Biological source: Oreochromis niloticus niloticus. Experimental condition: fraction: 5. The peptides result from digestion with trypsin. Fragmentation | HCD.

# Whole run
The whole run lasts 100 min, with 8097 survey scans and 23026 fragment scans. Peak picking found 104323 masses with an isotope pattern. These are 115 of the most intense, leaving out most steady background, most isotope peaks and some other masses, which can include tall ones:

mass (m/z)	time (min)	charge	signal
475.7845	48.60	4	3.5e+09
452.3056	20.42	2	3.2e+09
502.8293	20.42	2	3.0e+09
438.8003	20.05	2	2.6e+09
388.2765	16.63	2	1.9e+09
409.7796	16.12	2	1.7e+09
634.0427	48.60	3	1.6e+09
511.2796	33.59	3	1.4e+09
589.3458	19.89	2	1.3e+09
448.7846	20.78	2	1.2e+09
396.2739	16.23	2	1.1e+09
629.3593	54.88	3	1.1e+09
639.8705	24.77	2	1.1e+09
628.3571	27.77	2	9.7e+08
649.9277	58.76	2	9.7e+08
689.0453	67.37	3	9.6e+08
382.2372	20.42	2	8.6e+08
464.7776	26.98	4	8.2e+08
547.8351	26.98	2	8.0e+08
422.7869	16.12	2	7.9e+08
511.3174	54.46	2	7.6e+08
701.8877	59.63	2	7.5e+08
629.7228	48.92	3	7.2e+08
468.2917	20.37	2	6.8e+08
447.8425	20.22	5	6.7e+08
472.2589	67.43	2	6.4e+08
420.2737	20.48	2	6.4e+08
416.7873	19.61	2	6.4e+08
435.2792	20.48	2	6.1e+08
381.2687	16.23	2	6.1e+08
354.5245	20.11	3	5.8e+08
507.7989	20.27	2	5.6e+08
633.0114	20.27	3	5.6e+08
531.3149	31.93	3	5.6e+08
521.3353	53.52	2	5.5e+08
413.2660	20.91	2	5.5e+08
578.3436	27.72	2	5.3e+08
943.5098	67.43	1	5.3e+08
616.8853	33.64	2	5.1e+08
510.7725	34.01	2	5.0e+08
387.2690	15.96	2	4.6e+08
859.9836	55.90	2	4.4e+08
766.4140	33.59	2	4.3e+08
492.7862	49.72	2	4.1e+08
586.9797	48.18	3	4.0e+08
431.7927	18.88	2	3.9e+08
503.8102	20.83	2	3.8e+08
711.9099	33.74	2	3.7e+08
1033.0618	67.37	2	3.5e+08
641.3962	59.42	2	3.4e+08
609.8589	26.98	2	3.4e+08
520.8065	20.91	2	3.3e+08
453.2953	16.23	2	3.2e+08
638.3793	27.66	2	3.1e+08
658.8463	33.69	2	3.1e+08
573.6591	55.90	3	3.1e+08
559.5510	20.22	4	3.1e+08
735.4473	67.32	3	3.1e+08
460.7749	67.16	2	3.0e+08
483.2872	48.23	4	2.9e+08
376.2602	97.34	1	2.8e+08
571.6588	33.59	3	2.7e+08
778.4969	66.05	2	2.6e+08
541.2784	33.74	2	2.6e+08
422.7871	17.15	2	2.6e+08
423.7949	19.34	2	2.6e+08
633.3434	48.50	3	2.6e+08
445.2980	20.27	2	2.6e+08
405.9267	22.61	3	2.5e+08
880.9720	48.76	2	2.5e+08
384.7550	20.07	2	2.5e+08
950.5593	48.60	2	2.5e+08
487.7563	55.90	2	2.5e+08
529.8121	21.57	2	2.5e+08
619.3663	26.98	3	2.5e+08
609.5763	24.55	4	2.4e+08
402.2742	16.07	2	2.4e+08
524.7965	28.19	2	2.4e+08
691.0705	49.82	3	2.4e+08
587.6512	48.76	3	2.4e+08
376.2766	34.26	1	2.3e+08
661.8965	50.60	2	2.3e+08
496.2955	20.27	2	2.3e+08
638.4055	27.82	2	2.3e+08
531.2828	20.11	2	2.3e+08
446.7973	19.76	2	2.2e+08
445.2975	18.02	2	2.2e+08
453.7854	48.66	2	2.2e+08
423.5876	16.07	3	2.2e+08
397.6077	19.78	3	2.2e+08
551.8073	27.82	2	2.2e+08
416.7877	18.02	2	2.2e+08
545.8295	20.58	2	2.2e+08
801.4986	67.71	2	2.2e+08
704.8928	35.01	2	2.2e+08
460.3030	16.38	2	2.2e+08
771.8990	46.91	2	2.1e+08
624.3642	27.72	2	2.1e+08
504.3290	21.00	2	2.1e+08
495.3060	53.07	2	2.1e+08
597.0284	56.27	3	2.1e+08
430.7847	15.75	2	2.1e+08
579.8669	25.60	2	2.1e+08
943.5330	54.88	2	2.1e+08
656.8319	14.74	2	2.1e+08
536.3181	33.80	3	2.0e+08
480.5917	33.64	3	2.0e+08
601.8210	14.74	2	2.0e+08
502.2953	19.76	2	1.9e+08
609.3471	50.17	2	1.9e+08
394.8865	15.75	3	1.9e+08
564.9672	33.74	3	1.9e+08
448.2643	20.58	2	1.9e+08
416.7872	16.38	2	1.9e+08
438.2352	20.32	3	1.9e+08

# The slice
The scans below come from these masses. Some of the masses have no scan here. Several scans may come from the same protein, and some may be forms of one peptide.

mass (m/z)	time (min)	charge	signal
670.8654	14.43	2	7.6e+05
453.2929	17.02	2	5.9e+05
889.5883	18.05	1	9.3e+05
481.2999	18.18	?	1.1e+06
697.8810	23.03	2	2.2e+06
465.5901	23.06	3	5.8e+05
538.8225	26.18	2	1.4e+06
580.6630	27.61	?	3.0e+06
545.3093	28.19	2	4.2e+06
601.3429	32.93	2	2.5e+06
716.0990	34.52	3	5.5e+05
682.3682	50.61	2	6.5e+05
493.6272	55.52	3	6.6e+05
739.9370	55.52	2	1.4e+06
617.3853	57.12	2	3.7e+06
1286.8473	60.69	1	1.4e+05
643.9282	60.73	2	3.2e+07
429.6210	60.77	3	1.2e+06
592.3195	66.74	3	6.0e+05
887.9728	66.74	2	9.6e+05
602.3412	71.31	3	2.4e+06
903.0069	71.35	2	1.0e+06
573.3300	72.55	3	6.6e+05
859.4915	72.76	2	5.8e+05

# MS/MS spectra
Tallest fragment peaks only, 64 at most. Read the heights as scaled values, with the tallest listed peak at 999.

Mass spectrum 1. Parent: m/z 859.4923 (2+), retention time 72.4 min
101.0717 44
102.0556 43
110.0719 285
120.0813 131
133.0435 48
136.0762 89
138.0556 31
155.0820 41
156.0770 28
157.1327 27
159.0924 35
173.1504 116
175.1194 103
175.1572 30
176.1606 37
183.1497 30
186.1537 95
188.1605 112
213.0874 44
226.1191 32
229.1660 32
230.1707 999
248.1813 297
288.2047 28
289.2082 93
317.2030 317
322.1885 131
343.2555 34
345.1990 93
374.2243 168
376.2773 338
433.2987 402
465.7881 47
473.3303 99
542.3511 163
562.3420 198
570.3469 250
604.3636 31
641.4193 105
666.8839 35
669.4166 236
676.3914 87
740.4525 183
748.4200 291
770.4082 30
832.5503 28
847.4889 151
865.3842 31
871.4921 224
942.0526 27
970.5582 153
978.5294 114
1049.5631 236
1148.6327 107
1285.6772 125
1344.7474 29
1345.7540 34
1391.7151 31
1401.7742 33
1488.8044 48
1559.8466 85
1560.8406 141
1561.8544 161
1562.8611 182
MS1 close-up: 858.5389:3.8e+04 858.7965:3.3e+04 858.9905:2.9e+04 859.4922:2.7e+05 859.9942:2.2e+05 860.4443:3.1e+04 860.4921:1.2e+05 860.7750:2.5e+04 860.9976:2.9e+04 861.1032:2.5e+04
Peptide: (tmt)-SGPVVAMVWEGK(tmt)
Certainty: high, 99%
From: Nucleoside diphosphate kinase (LOC100696772, A0A669C4A3)
Matched peaks: 230.17 cleaved tag; 433.30 y2; 376.28 y1; 317.20 b1; 748.42 y4; 570.35 b4; 1049.56 y7; 669.42 b5; 871.49 b7; 562.34 y3; 740.45 b6; 374.22 b2; 542.35 a4; 970.56 b8; 847.49 y5; 1285.68 b10; 978.53 y6; 1148.63 y8; 641.42 a5; 289.21 a1; 102.06 immonium E; 155.08 internal-GP; 159.09 immonium W; 1345.75 y10+i; 1401.77 y11; 1344.75 y10

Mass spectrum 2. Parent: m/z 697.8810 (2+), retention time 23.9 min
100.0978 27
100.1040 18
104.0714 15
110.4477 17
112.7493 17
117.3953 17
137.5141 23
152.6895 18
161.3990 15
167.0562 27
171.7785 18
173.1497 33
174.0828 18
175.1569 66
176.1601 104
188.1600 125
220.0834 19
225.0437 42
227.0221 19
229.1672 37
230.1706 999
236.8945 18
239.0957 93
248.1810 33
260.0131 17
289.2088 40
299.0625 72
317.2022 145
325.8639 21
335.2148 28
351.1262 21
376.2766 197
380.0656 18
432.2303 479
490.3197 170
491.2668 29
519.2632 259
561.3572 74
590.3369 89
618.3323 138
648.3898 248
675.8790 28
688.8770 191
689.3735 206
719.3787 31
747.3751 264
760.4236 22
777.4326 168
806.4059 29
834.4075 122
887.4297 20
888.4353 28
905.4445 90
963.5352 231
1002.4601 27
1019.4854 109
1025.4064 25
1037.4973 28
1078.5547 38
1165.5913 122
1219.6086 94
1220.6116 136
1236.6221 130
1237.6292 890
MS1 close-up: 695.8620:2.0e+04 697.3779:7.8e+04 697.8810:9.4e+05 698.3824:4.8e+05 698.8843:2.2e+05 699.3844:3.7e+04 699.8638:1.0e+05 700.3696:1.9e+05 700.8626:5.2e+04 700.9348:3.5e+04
Peptide: (tmt)-SDSVESANK(tmt)
Certainty: high, 99%
From: Nucleoside diphosphate kinase (LOC100696772, A0A669C4A3)
Matched peaks: 230.17 cleaved tag; 432.23 b2; 747.38 b5; 519.26 b3; 648.39 y4; 963.54 y7; 689.37 precursor-NH3^2; 376.28 y1; 688.88 precursor-H2O^2; 490.32 y2; 777.43 y5; 317.20 b1; 618.33 b4; 834.41 b6; 1019.49 b8; 905.44 b7; 590.34 a4; 561.36 y3; 289.21 a1; 1078.55 y8; 719.38 a5; 491.27 a3; 806.41 a6; 1002.46 b8-NH3; 887.43 b7-H2O

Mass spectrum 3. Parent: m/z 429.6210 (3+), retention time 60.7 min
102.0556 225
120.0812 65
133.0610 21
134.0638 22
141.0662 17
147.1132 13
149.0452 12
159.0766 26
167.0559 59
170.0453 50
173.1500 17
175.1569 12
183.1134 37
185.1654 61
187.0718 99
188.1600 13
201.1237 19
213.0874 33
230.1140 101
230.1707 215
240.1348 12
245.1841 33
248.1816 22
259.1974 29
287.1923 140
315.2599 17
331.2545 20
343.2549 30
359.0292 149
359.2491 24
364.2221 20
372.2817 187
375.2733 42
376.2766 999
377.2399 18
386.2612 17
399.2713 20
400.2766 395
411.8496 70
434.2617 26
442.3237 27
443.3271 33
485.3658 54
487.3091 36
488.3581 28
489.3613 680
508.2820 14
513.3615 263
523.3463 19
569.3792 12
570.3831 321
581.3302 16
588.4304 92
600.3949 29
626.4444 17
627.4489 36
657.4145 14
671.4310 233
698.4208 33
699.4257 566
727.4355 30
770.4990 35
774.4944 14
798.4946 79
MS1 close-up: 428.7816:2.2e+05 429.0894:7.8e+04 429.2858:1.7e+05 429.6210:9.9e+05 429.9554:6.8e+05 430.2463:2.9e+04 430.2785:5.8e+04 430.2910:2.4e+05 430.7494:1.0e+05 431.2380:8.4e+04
Peptide: (tmt)-GIIGEVIK(tmt)
Certainty: high, 99%
From: Nucleoside diphosphate kinase (LOC100696772, A0A669C4A3)
Matched peaks: 376.28 y1; 489.36 y2; 699.43 b5; 400.28 b2; 570.38 b4; 513.36 b3; 671.43 a5; 102.06 immonium E; 230.17 cleaved tag; 372.28 a2; 287.19 b1; 187.07 internal-GE; 588.43 y3; 798.49 b6; 485.37 a3; 770.50 a6; 245.18 y2^2; 259.20 a1; 159.08 internal-GE-CO; 359.25 y1-NH3; 774.49 y5

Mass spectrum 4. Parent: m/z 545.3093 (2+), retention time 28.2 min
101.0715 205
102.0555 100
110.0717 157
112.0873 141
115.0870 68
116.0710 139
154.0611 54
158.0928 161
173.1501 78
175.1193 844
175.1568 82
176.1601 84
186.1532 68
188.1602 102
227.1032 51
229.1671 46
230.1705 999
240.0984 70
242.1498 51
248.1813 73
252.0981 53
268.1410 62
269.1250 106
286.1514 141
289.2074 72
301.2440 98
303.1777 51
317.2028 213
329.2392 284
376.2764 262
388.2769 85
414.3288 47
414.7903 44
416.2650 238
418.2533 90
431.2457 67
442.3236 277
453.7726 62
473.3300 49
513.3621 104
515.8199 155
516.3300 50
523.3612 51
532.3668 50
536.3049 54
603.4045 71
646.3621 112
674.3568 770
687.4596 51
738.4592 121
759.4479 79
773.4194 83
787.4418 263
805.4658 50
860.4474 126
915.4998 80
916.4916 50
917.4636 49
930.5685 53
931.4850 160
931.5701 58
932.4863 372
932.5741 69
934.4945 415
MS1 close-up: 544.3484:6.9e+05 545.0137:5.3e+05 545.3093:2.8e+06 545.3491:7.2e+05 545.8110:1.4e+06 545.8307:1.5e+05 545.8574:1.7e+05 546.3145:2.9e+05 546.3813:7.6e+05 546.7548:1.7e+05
Peptide: (tmt)-SVEELQR
Certainty: medium, 65%
From: Translocated promoter region, nuclear basket protein (TPR, I3KIE9), if the peptide is right
Matched peaks: 230.17 cleaved tag; 175.12 y1; 674.36 b4; 787.44 b5; 317.20 b1; 101.07 immonium Q; 158.09 y1-NH3; 286.15 y2-NH3; 112.09 immonium R-NH3; 646.36 a4; 102.06 immonium E; 388.28 a2; 773.42 y6; 915.50 b6; 759.45 a5; 289.21 a1; 536.30 precursor-H2O^2; 303.18 y2

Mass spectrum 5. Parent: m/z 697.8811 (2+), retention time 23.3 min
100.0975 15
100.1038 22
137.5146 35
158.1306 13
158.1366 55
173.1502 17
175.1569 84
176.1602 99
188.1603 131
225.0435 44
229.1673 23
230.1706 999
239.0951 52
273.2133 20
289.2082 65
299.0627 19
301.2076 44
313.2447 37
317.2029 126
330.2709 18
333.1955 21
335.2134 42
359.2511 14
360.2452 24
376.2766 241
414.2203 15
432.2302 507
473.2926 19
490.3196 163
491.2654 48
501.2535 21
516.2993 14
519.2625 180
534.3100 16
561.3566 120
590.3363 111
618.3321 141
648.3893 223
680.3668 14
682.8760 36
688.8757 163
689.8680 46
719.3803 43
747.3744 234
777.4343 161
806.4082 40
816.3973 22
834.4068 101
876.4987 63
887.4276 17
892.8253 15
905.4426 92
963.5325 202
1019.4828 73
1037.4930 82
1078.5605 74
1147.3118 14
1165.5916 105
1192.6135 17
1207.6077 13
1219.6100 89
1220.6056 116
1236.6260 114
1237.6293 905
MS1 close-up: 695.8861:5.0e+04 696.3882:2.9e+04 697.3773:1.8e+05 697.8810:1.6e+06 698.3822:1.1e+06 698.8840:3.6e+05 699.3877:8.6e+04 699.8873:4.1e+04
The same precursor as scan 2. The peaks in common include scan 2's b8, y1, y2, y3, y4, y5, y7 and y8.
Peptide: (tmt)-SDSVESANK(tmt)
Certainty: high, 99%
From: Nucleoside diphosphate kinase (LOC100696772, A0A669C4A3)
Matched peaks: 230.17 cleaved tag; 432.23 b2; 376.28 y1; 747.37 b5; 648.39 y4; 963.53 y7; 519.26 b3; 688.88 precursor-H2O^2; 490.32 y2; 777.43 y5; 618.33 b4; 317.20 b1; 561.36 y3; 590.34 a4; 834.41 b6; 905.44 b7; 1078.56 y8; 1019.48 b8; 289.21 a1; 876.50 y6; 491.27 a3; 719.38 a5; 806.41 a6; 816.40 b6-H2O; 501.25 b3-H2O; 473.29 y2-NH3; 887.43 b7-H2O; 414.22 b2-H2O; 359.25 y1-NH3

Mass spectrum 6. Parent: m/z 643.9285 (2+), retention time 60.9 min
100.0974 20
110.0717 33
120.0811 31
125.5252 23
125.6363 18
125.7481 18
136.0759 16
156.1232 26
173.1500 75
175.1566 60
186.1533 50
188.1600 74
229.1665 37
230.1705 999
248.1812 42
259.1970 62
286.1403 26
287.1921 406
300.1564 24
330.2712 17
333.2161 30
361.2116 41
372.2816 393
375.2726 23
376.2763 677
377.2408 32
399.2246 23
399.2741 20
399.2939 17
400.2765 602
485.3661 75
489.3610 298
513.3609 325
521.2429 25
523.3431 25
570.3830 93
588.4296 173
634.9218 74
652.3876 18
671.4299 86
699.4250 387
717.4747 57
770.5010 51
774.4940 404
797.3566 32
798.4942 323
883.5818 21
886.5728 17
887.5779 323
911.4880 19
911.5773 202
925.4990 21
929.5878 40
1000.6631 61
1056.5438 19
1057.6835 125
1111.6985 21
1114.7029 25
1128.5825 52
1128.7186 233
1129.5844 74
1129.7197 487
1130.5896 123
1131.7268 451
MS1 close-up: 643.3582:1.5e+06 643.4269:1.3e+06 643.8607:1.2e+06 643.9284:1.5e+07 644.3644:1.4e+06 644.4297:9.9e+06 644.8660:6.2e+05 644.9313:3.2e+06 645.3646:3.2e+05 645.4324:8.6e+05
Same neutral mass as scan 3, in a different charge state and at about the same time. Recurring here: that scan's b3, b4, b5, b6, y1, y2, y3 and y5.
Peptide: (tmt)-GIIGEVIK(tmt)
Certainty: high, 99%
From: Nucleoside diphosphate kinase (LOC100696772, A0A669C4A3)
Matched peaks: 230.17 cleaved tag; 376.28 y1; 400.28 b2; 287.19 b1; 774.49 y5; 372.28 a2; 699.43 b5; 513.36 b3; 887.58 y6; 798.49 b6; 489.36 y2; 911.58 b7; 588.43 y3; 570.38 b4; 671.43 a5; 485.37 a3; 634.92 precursor-H2O^2; 259.20 a1; 1000.66 y7; 717.47 y4; 770.50 a6; 286.14 internal-GEV; 300.16 internal-IGE; 399.22 internal-IGEV; 883.58 a7

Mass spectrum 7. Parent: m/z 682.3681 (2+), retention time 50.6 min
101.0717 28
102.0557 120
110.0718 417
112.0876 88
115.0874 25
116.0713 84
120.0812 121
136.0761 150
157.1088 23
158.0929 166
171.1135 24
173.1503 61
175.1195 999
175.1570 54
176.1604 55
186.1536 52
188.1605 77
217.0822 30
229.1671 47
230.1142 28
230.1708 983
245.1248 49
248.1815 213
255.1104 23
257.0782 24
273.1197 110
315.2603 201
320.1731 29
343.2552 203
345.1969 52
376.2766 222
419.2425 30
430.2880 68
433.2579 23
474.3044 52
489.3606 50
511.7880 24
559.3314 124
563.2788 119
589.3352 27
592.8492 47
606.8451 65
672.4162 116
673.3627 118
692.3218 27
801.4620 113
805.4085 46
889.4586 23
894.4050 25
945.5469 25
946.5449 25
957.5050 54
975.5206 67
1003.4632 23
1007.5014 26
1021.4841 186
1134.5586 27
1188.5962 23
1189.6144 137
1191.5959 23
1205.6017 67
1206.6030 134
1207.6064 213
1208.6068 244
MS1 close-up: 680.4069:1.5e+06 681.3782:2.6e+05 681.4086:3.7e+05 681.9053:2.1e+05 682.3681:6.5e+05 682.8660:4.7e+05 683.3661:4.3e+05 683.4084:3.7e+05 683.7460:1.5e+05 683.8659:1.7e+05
Peptide: (tmt)-ISELESSVDR
Certainty: high, 99%
From: Translocated promoter region, nuclear basket protein (TPR, I3KIE9)
Matched peaks: 175.12 y1; 230.17 cleaved tag; 343.26 b1; 315.26 a1; 1021.48 y9; 158.09 y1-NH3; 1189.61 b9; 559.33 b3; 102.06 immonium E; 563.28 y5; 673.36 precursor-H2O^2; 672.42 b4; 801.46 b5; 273.12 y2-NH3; 112.09 immonium R-NH3; 430.29 b2; 975.52 b7; 957.51 b7-H2O; 805.41 y7; 217.08 internal-SE; 692.32 y6; 157.11 y1-H2O

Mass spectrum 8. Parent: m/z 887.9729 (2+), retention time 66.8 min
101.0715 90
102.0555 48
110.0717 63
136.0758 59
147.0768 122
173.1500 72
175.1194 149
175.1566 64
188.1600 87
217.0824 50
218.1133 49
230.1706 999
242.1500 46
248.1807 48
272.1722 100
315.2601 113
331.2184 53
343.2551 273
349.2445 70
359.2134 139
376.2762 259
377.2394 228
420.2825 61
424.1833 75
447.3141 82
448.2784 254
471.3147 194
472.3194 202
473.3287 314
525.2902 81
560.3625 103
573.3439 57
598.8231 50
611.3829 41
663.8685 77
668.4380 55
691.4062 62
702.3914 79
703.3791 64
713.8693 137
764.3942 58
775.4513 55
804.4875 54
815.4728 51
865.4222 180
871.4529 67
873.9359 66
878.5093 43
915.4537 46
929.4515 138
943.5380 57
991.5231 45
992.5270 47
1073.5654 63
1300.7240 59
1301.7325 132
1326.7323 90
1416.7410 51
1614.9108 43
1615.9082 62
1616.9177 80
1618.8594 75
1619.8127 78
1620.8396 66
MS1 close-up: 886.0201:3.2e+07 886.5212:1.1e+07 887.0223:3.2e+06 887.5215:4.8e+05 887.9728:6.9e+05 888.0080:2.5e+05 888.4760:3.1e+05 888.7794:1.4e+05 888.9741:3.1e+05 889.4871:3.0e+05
Peptide: (tmt)-ELTELQETLNAER
Certainty: fairly high, 85%
From: Translocated promoter region, nuclear basket protein (TPR, I3KIE9)
Matched peaks: 230.17 cleaved tag; 175.12 y1; 359.21 b1; 101.07 immonium Q; 702.39 b4; 703.38 y6; 1073.57 y9; 573.34 b3; 943.54 b6; 331.22 a1; 1416.74 y12; 815.47 b5; 102.06 immonium E

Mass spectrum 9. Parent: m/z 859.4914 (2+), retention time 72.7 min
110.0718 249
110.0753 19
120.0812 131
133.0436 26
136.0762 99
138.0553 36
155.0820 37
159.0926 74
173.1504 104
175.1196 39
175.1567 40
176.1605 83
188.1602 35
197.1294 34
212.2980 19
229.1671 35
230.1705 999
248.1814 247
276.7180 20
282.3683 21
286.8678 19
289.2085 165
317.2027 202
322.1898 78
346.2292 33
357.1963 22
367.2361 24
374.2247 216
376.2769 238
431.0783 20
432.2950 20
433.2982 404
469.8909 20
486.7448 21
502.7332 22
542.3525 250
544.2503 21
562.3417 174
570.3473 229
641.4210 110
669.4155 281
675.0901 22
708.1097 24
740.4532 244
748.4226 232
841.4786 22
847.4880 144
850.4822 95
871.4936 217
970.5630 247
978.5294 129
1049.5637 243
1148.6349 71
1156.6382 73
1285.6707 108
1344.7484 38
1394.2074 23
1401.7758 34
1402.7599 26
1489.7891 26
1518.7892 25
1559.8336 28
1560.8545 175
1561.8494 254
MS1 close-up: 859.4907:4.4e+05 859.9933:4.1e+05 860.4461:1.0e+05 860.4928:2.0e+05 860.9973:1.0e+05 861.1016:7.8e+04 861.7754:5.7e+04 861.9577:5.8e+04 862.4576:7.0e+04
Same precursor as scan 1 and at about the same time. Recurring here: scan 1's y3, y4, y5, y6, y7, y8, y10 and y11.
Peptide: (tmt)-SGPVVAMVWEGK(tmt)
Certainty: high, 99%
From: Nucleoside diphosphate kinase (LOC100696772, A0A669C4A3)
Matched peaks: 230.17 cleaved tag; 433.30 y2; 669.42 b5; 542.35 a4; 970.56 b8; 740.45 b6; 1049.56 y7; 376.28 y1; 748.42 y4; 570.35 b4; 871.49 b7; 374.22 b2; 317.20 b1; 562.34 y3; 289.21 a1; 847.49 y5; 978.53 y6; 641.42 a5; 1285.67 b10; 850.48 precursor-H2O^2; 159.09 immonium W; 1156.64 b9; 1148.63 y8; 1344.75 y10; 155.08 internal-GP; 1401.78 y11; 197.13 internal-PV; 346.23 a2; 367.24 internal-PVVA

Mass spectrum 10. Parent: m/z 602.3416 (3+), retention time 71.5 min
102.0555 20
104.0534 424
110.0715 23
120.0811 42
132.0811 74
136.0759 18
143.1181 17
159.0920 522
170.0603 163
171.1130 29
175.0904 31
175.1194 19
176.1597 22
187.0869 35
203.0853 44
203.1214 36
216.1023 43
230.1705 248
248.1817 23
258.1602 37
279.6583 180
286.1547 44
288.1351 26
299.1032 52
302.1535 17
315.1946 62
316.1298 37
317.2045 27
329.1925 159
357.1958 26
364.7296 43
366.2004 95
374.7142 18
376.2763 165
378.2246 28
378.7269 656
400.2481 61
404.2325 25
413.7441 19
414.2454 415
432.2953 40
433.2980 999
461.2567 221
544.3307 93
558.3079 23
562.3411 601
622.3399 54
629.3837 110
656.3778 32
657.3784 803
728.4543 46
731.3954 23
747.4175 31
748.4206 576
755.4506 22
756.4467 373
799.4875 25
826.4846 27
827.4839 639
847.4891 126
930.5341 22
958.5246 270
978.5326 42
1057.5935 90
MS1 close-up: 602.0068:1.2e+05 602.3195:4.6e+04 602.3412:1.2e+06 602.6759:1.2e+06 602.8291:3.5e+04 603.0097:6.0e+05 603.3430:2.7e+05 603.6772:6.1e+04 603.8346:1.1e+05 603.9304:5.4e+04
Compared with scan 1, the neutral mass is about 87.03 Da heavier. Shared peaks include that scan's b1, y1, y2, y3, y4, y5 and y6. Shifted by that mass: that scan's b2 to 461.26 (b3 here), b4 to 657.38 (b5 here), b5 to 756.45 (b6 here), b6 to 827.48 (b7 here), b7 to 958.52 (b8 here).
Peptide: (tmt)-SSGPVVAMVWEGK(tmt)
Certainty: high, 99%
From: Nucleoside diphosphate kinase (LOC100696772, A0A669C4A3)
Matched peaks: 433.30 y2; 657.38 b5; 827.48 b7; 562.34 y3; 748.42 y4; 159.09 immonium W; 104.05 immonium M; 756.45 b6; 958.52 b8; 230.17 cleaved tag; 461.26 b3; 376.28 y1; 847.49 y5; 629.38 a5; 366.20 y4-NH3^2; 544.33 y3-H2O; 1057.59 b9; 728.45 a6; 203.09 internal-AM; 286.15 internal-VW; 978.53 y6; 258.16 internal-VW-CO; 316.13 internal-WE; 175.09 internal-AM-CO; 171.11 internal-VA; 317.20 b1; 288.14 internal-WE-CO; 799.49 a7; 404.23 b2; 731.40 y4-NH3; 558.31 b4; 930.53 a8; 102.06 immonium E; 374.71 y4^2; 143.12 internal-VA-CO; 302.15 internal-VAM

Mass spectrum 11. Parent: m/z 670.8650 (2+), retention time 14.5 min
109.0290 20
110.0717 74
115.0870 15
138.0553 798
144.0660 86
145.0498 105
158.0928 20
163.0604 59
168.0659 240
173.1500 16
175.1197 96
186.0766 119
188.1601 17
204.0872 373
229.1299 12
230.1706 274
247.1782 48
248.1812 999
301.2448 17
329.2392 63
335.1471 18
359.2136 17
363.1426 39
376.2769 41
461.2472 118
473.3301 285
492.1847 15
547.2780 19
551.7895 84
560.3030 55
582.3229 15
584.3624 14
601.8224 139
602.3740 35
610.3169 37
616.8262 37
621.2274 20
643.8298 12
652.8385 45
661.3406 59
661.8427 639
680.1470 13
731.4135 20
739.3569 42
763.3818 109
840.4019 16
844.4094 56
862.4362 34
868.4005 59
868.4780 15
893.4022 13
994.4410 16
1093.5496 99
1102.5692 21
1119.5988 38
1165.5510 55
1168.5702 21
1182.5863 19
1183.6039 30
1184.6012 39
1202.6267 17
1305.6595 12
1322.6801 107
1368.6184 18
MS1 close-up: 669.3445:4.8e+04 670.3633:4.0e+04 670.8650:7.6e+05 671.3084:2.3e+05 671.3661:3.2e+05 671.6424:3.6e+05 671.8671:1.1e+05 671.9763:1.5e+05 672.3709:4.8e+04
Peptide: unassigned

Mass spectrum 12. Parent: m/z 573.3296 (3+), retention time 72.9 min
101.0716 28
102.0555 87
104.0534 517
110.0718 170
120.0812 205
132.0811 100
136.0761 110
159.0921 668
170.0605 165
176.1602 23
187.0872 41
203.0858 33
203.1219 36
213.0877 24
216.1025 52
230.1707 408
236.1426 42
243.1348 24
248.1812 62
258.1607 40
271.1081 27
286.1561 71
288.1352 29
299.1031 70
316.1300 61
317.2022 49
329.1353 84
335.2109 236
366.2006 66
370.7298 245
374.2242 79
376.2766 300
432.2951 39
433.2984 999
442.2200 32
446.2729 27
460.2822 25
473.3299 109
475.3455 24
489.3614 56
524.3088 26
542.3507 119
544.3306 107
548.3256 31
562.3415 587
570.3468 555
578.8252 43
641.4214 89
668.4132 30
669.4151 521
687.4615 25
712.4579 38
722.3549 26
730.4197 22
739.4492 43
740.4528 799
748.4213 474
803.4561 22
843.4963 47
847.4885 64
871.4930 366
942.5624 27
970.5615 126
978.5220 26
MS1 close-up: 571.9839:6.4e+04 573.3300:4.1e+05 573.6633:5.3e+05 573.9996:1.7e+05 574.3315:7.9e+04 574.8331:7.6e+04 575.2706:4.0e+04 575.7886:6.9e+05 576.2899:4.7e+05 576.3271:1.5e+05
The same neutral mass as scan 9, in a different charge state and at about the same time. Recurring here: that scan's b7, b8, y1, y2, y3, y4, y5 and y6.
Peptide: (tmt)-SGPVVAMVWEGK(tmt)
Certainty: high, 99%
From: Nucleoside diphosphate kinase (LOC100696772, A0A669C4A3)
Matched peaks: 433.30 y2; 740.45 b6; 159.09 immonium W; 562.34 y3; 570.35 b4; 669.42 b5; 104.05 immonium M; 748.42 y4; 230.17 cleaved tag; 871.49 b7; 376.28 y1; 970.56 b8; 542.35 a4; 544.33 y3-H2O; 641.42 a5; 102.06 immonium E; 374.22 b2; 286.16 internal-VW; 366.20 y4-NH3^2; 847.49 y5; 316.13 internal-WE; 317.20 b1; 843.50 a7; 258.16 internal-VW-CO; 712.46 a6; 203.09 internal-AM; 288.14 internal-WE-CO; 942.56 a8; 978.52 y6

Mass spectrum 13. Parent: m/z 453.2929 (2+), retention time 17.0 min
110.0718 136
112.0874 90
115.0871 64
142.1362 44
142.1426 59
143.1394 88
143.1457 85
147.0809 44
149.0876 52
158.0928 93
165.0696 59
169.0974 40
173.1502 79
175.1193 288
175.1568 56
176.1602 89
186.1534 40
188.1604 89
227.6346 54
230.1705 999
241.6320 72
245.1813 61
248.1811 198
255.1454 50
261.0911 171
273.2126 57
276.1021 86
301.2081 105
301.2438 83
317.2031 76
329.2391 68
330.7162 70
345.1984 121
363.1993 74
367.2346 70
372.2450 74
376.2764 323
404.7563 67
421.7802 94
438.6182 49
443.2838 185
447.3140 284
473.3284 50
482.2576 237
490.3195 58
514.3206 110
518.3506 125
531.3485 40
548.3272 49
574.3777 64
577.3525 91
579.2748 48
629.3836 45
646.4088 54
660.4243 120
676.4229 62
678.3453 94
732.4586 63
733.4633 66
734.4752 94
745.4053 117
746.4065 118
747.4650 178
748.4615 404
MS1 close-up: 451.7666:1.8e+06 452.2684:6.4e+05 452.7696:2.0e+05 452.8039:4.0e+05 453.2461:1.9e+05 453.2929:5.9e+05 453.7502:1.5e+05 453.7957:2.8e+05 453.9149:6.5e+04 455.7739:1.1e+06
Peptide: unknown

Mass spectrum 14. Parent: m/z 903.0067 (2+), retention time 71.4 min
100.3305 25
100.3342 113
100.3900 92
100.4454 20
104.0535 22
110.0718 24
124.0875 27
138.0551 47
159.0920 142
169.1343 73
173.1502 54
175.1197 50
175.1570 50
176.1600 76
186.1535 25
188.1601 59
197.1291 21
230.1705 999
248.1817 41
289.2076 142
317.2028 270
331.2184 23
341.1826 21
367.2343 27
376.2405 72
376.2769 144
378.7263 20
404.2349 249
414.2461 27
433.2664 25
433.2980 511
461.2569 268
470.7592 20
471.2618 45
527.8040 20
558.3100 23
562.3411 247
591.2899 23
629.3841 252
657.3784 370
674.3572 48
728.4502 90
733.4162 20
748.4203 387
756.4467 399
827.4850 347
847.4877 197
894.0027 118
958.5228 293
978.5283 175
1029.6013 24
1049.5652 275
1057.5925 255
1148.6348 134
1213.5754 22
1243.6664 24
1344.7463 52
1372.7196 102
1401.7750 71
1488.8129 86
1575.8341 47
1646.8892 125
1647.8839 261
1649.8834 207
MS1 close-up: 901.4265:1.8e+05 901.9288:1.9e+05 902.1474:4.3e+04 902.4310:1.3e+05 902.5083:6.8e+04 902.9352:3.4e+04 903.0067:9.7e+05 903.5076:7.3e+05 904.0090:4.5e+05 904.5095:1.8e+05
Same neutral mass as scan 10, in a different charge state and at about the same time. Recurring here: scan 10's b8, b9, y1, y2, y3, y4, y5 and y6.
Peptide: (tmt)-SSGPVVAMVWEGK(tmt)
Certainty: high, 99%
From: Nucleoside diphosphate kinase (LOC100696772, A0A669C4A3)
Matched peaks: 230.17 cleaved tag; 433.30 y2; 756.45 b6; 748.42 y4; 657.38 b5; 827.49 b7; 958.52 b8; 1049.57 y7; 317.20 b1; 461.26 b3; 1057.59 b9; 629.38 a5; 404.23 b2; 562.34 y3; 847.49 y5; 978.53 y6; 376.28 y1; 289.21 a1; 159.09 immonium W; 1148.63 y8; 894.00 precursor-H2O^2; 1372.72 b11; 728.45 a6; 1488.81 y12; 169.13 internal-PV-CO; 376.24 a2; 1401.78 y11; 1344.75 y10; 367.23 internal-PVVA; 433.27 a3; 1243.67 b10; 1029.60 a9; 558.31 b4; 104.05 immonium M; 341.18 internal-SGPV; 197.13 internal-PV

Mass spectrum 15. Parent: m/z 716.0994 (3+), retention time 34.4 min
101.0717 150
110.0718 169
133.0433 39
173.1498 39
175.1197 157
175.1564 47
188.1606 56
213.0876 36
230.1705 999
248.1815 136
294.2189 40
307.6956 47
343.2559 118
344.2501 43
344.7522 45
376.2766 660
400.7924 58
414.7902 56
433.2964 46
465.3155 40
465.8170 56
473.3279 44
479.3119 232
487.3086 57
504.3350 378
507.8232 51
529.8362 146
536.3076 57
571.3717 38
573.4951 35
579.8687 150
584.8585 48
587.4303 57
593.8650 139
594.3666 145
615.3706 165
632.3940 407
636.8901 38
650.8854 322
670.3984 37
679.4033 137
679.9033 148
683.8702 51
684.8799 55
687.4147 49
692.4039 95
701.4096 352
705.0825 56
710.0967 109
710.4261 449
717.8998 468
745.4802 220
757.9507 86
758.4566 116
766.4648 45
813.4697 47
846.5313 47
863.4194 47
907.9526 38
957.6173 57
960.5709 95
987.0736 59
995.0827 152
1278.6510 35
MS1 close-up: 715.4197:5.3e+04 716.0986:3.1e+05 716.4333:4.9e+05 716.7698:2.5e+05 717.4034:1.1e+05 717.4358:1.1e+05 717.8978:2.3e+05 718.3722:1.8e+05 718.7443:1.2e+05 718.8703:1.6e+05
Peptide: (tmt)-K(tmt)QLETQNTLQQK(tmt)
Certainty: high, 99%
From: Translocated promoter region, nuclear basket protein (TPR, I3KIE9)
Matched peaks: 230.17 cleaved tag; 376.28 y1; 710.43 precursor-NH3^3; 632.39 y3; 504.34 y2; 701.41 b8^2; 650.89 b7^2; 479.31 b4^2; 745.48 y4; 615.37 y3-NH3; 101.07 immonium Q; 529.84 b5^2; 594.37 b6^2+i; 593.87 b6^2; 758.46 b9^2+i; 710.10 precursor-H2O^3; 960.57 y6; 692.40 b8-H2O^2; 757.95 b9^2; 536.31 y7-NH3^2; 587.43 b1; 487.31 y2-NH3; 957.62 b4; 414.79 b3^2; 584.86 b6-H2O^2; 813.47 b10-NH3^2; 846.53 y5; 294.22 b1^2

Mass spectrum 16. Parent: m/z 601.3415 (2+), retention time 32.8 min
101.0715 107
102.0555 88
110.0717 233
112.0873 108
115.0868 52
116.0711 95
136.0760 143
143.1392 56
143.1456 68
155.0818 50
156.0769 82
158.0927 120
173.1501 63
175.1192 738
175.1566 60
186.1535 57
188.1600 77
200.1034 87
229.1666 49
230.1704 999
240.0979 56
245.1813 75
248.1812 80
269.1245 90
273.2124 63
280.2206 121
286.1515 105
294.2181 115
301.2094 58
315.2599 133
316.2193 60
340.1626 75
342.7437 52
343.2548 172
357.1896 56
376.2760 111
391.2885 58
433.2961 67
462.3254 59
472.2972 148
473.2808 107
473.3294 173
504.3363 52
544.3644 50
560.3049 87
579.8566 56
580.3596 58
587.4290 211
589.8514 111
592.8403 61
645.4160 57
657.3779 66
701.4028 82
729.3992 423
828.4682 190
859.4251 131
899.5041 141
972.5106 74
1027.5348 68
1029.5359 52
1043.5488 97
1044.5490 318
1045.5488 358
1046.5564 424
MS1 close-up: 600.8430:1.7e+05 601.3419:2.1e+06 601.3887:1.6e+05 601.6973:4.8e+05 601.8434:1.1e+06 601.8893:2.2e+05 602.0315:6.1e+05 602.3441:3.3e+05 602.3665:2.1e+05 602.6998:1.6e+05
Peptide: (tmt)-LEQEVAQR
Certainty: fairly high, 85%
From: Translocated promoter region, nuclear basket protein (TPR, I3KIE9)
Matched peaks: 230.17 cleaved tag; 175.12 y1; 729.40 b4; 828.47 b5; 343.25 b1; 472.30 b2; 899.50 b6; 315.26 a1; 859.43 y7; 158.09 y1-NH3; 112.09 immonium R-NH3; 101.07 immonium Q; 473.28 y4; 286.15 y2-NH3; 102.06 immonium E; 701.40 a4; 357.19 y3-NH3

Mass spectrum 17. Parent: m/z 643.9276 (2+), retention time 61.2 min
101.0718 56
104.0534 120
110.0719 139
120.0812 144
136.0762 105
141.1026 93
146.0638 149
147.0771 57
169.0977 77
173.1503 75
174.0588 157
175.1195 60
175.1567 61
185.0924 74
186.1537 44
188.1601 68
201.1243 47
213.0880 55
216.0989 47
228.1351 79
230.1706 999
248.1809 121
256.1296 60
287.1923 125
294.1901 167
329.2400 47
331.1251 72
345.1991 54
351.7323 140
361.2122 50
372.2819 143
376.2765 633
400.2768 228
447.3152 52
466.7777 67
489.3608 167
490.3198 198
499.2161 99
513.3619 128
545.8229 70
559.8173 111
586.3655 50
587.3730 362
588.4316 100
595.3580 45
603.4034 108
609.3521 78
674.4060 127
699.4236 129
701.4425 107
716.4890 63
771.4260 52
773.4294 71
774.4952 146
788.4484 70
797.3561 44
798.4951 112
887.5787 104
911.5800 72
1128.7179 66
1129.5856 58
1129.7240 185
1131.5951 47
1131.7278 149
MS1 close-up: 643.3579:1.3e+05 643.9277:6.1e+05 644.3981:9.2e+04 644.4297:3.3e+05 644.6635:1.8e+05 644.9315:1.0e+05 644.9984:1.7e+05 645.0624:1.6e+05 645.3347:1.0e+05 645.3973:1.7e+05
The same neutral mass as scan 3, at another charge. Shared peaks include that scan's b2, b3, b5, b6, y1, y2, y3 and y5.
Peptide: (tmt)-GIIGEVIK(tmt)
Certainty: high, 99%
From: Nucleoside diphosphate kinase (LOC100696772, A0A669C4A3)
Matched peaks: 230.17 cleaved tag; 376.28 y1; 400.28 b2; 489.36 y2; 774.50 y5; 372.28 a2; 699.42 b5; 513.36 b3; 287.19 b1; 798.50 b6; 887.58 y6; 588.43 y3; 911.58 b7

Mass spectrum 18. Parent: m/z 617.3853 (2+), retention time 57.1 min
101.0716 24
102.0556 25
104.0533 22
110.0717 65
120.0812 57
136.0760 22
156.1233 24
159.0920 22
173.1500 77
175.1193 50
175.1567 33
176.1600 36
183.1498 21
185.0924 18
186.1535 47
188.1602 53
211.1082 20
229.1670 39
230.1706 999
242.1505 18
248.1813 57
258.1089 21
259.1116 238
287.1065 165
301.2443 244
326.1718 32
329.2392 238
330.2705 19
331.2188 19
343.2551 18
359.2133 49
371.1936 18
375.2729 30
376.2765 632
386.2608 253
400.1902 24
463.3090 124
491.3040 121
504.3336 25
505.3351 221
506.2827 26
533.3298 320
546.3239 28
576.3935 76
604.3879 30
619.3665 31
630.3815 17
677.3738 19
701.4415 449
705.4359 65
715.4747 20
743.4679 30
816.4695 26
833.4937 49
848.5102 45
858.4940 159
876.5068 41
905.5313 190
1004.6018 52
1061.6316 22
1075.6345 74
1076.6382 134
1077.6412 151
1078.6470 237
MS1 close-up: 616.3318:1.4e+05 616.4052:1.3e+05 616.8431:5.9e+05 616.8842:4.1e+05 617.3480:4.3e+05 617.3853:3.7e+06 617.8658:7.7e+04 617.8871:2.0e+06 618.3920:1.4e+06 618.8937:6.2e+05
Peptide: (tmt)-VGFPIDK(tmt)
Certainty: high, 99%
From: Serpin domain-containing protein (serpinf2b, A0A669BEM2)
Matched peaks: 230.17 cleaved tag; 376.28 y1; 701.44 y4; 533.33 b3; 386.26 b2; 301.24 a1; 329.24 b1; 505.34 a3; 905.53 y6; 858.49 b6; 491.30 y2; 120.08 immonium F; 848.51 y5; 326.17 internal-PID; 604.39 y3; 743.47 b5; 715.47 a5; 630.38 b4

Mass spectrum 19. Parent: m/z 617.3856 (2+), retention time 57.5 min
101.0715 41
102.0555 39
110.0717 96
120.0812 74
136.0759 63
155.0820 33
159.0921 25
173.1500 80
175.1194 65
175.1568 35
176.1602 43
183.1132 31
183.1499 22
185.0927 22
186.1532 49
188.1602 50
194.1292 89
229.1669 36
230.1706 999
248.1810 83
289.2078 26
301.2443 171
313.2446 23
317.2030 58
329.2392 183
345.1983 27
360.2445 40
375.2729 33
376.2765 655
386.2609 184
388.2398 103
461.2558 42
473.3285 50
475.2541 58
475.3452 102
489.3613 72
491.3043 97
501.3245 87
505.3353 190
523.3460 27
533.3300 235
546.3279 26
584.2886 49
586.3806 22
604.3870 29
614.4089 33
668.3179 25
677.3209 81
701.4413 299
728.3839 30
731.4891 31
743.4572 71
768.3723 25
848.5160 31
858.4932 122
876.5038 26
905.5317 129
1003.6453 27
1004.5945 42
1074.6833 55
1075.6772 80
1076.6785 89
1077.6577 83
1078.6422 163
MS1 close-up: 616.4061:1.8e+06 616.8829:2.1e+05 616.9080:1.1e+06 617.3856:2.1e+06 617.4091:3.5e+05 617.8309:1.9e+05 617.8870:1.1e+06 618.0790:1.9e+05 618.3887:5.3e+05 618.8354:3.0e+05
Same precursor as scan 18 and at about the same time. Shared peaks include scan 18's b3, b6, y1, y2, y3, y4, y5 and y6.
Peptide: (tmt)-VGFPIDK(tmt)
Certainty: high, 99%
From: Serpin domain-containing protein (serpinf2b, A0A669BEM2)
Matched peaks: 230.17 cleaved tag; 376.28 y1; 701.44 y4; 533.33 b3; 505.34 a3; 386.26 b2; 329.24 b1; 301.24 a1; 905.53 y6; 858.49 b6; 491.30 y2; 120.08 immonium F; 848.52 y5; 604.39 y3; 586.38 y3-H2O

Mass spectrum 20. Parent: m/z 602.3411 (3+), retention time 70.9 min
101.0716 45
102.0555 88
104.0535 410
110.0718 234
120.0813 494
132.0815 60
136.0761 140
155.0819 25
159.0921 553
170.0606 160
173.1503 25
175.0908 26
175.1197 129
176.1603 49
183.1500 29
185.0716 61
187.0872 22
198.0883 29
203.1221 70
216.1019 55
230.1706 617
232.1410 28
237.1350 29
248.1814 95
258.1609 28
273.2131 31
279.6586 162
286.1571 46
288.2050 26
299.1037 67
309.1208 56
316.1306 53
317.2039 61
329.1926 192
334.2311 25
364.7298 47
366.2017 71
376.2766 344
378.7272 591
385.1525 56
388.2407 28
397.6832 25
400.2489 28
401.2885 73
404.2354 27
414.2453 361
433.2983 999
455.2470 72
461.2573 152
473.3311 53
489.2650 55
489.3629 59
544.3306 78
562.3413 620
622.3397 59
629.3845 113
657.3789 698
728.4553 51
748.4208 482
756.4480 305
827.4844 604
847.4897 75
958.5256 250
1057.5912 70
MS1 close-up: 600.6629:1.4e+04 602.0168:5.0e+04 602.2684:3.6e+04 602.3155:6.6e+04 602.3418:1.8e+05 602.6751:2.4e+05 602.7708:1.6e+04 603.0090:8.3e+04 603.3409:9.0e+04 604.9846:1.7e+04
Same precursor as scan 10. The peaks in common include scan 10's b7, b8, b9, y1, y2, y3, y4 and y5.
Peptide: (tmt)-SSGPVVAMVWEGK(tmt)
Certainty: high, 99%
From: Nucleoside diphosphate kinase (LOC100696772, A0A669C4A3)
Matched peaks: 433.30 y2; 657.38 b5; 562.34 y3; 230.17 cleaved tag; 827.48 b7; 159.09 immonium W; 748.42 y4; 104.05 immonium M; 376.28 y1; 756.45 b6; 958.53 b8; 461.26 b3; 629.38 a5; 102.06 immonium E; 544.33 y3-H2O; 847.49 y5; 366.20 y4-NH3^2; 1057.59 b9; 317.20 b1; 316.13 internal-WE; 728.46 a6; 286.16 internal-VW; 258.16 internal-VW-CO; 404.24 b2; 155.08 internal-GP

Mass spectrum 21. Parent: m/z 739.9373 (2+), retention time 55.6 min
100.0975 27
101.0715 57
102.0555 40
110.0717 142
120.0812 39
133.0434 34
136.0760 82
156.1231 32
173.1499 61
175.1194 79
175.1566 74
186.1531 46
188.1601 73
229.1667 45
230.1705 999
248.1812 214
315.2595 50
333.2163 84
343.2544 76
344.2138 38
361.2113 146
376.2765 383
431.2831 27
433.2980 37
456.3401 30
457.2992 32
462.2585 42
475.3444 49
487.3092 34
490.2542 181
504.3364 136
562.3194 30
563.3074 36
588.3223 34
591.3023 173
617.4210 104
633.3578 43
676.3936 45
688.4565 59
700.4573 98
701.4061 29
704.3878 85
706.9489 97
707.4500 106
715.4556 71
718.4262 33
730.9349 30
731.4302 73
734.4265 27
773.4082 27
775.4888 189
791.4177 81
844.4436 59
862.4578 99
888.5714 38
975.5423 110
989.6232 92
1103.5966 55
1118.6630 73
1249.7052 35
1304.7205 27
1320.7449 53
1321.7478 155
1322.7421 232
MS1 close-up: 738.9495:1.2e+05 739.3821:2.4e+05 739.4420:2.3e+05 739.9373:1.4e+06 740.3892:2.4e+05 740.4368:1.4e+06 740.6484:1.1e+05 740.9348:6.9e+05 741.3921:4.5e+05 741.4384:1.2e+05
Peptide: (tmt)-METISALQK(tmt)
Certainty: high, 99%
From: Translocated promoter region, nuclear basket protein (TPR, I3KIE9)
Matched peaks: 230.17 cleaved tag; 376.28 y1; 775.49 y5; 490.25 b2; 591.30 b3; 361.21 b1; 504.34 y2; 975.54 b7; 617.42 y3; 862.46 b6; 989.62 y7; 704.39 b4; 333.22 a1; 791.42 b5; 731.43 precursor-NH3^2; 1118.66 y8; 688.46 y4; 844.44 b6-H2O; 101.07 immonium Q; 1103.60 b8; 676.39 a4; 462.26 a2; 102.06 immonium E; 888.57 y6; 563.31 a3; 487.31 y2-NH3; 730.93 precursor-H2O^2; 773.41 b5-H2O

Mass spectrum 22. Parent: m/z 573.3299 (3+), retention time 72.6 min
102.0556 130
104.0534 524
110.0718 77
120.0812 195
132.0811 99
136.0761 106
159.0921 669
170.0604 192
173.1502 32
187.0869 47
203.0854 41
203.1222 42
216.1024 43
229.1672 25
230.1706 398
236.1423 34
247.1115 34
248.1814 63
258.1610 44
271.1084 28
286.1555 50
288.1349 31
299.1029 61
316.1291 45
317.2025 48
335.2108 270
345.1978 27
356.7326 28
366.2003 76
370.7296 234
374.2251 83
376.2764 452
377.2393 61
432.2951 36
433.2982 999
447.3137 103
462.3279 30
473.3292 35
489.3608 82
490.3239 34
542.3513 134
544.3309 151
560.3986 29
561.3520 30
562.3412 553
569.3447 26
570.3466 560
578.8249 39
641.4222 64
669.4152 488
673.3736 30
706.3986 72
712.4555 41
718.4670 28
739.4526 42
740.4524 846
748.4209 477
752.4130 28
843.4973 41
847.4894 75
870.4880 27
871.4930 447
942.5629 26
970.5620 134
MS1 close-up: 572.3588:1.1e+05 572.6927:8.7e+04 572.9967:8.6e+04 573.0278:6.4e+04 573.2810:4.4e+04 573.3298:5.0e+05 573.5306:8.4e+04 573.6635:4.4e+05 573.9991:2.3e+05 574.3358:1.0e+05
Same neutral mass as scan 9, at another charge and at about the same time. Shared peaks include that scan's b6, b7, b8, y1, y2, y3, y4 and y5.
Peptide: (tmt)-SGPVVAMVWEGK(tmt)
Certainty: high, 99%
From: Nucleoside diphosphate kinase (LOC100696772, A0A669C4A3)
Matched peaks: 433.30 y2; 740.45 b6; 159.09 immonium W; 570.35 b4; 562.34 y3; 104.05 immonium M; 669.42 b5; 748.42 y4; 376.28 y1; 871.49 b7; 230.17 cleaved tag; 544.33 y3-H2O; 542.35 a4; 970.56 b8; 102.06 immonium E; 374.23 b2; 366.20 y4-NH3^2; 847.49 y5; 641.42 a5; 286.16 internal-VW; 317.20 b1; 316.13 internal-WE; 258.16 internal-VW-CO; 203.09 internal-AM; 712.46 a6; 843.50 a7; 288.13 internal-WE-CO; 942.56 a8

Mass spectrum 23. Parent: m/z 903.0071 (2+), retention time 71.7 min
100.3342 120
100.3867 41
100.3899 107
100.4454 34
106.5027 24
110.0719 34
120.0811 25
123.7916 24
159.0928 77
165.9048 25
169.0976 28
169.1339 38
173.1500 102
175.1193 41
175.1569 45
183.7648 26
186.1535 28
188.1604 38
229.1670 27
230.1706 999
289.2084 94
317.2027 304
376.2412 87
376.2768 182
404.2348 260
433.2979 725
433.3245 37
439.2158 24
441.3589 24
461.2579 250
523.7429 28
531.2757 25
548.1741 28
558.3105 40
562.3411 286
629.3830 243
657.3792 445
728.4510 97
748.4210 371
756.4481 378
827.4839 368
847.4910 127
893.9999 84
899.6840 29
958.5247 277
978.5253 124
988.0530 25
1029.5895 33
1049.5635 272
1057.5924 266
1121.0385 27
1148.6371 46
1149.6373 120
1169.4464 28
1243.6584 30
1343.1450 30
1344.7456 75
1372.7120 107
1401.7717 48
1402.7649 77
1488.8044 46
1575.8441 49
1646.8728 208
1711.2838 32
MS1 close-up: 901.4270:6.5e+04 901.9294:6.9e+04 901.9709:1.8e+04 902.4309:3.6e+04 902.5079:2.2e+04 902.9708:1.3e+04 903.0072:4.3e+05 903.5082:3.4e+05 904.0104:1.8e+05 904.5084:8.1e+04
Same precursor as scan 14 and at about the same time. The peaks in common include that scan's y4, y5, y6, y7, y8, y10, y11 and y12.
Peptide: (tmt)-SSGPVVAMVWEGK(tmt)
Certainty: high, 99%
From: Nucleoside diphosphate kinase (LOC100696772, A0A669C4A3)
Matched peaks: 230.17 cleaved tag; 433.30 y2; 657.38 b5; 756.45 b6; 748.42 y4; 827.48 b7; 317.20 b1; 562.34 y3; 958.52 b8; 1049.56 y7; 1057.59 b9; 404.23 b2; 461.26 b3; 629.38 a5; 376.28 y1; 847.49 y5; 978.53 y6; 1372.71 b11; 728.45 a6; 289.21 a1; 376.24 a2; 894.00 precursor-H2O^2; 159.09 immonium W; 1402.76 y11+i; 1344.75 y10; 1401.77 y11; 1148.64 y8; 1488.80 y12; 558.31 b4; 1243.66 b10

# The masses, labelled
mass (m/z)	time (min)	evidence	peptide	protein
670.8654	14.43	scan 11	not assigned	-
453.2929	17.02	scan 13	not assigned	-
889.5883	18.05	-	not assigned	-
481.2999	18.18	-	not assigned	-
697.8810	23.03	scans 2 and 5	(tmt)-SDSVESANK(tmt)	Nucleoside diphosphate kinase (A0A669C4A3)
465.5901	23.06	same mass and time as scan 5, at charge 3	(tmt)-SDSVESANK(tmt)	Nucleoside diphosphate kinase (A0A669C4A3)
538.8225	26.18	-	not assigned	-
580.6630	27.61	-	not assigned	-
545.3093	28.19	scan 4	(tmt)-SVEELQR (uncertain)	TPR, if the peptide is right
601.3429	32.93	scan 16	(tmt)-LEQEVAQR	TPR
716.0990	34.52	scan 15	(tmt)-K(tmt)QLETQNTLQQK(tmt)	TPR
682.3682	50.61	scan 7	(tmt)-ISELESSVDR	TPR
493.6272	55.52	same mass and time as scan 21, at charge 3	(tmt)-METISALQK(tmt)	TPR
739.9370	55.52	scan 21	(tmt)-METISALQK(tmt)	TPR
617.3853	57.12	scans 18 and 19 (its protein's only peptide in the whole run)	(tmt)-VGFPIDK(tmt)	serpinf2b (rests on one peptide)
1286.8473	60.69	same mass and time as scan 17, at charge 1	(tmt)-GIIGEVIK(tmt)	Nucleoside diphosphate kinase (A0A669C4A3)
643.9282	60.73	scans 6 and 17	(tmt)-GIIGEVIK(tmt)	Nucleoside diphosphate kinase (A0A669C4A3)
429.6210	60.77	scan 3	(tmt)-GIIGEVIK(tmt)	Nucleoside diphosphate kinase (A0A669C4A3)
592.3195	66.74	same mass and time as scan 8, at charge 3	(tmt)-ELTELQETLNAER	TPR
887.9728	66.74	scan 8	(tmt)-ELTELQETLNAER	TPR
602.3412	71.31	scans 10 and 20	(tmt)-SSGPVVAMVWEGK(tmt)	Nucleoside diphosphate kinase (A0A669C4A3)
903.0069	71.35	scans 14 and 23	(tmt)-SSGPVVAMVWEGK(tmt)	Nucleoside diphosphate kinase (A0A669C4A3)
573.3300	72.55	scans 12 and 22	(tmt)-SGPVVAMVWEGK(tmt)	Nucleoside diphosphate kinase (A0A669C4A3)
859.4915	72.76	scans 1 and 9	(tmt)-SGPVVAMVWEGK(tmt)	Nucleoside diphosphate kinase (A0A669C4A3)

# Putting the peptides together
- Scans 1, 2, 3, 5, 6, 9, 10, 12, 14, 17, 20, 22 and 23: 4 peptides of Nucleoside diphosphate kinase (LOC100696772, A0A669C4A3). These scans cover residues 20-27, 70-82 and 121-129 of its 152 residues.
- Scans 7, 8, 15, 16 and 21: 5 peptides of Translocated promoter region, nuclear basket protein (TPR, I3KIE9). These scans cover residues 570-579, 846-853, 869-880, 1241-1253 and 1273-1281 of its 2505 residues. Scan 4 may belong here too.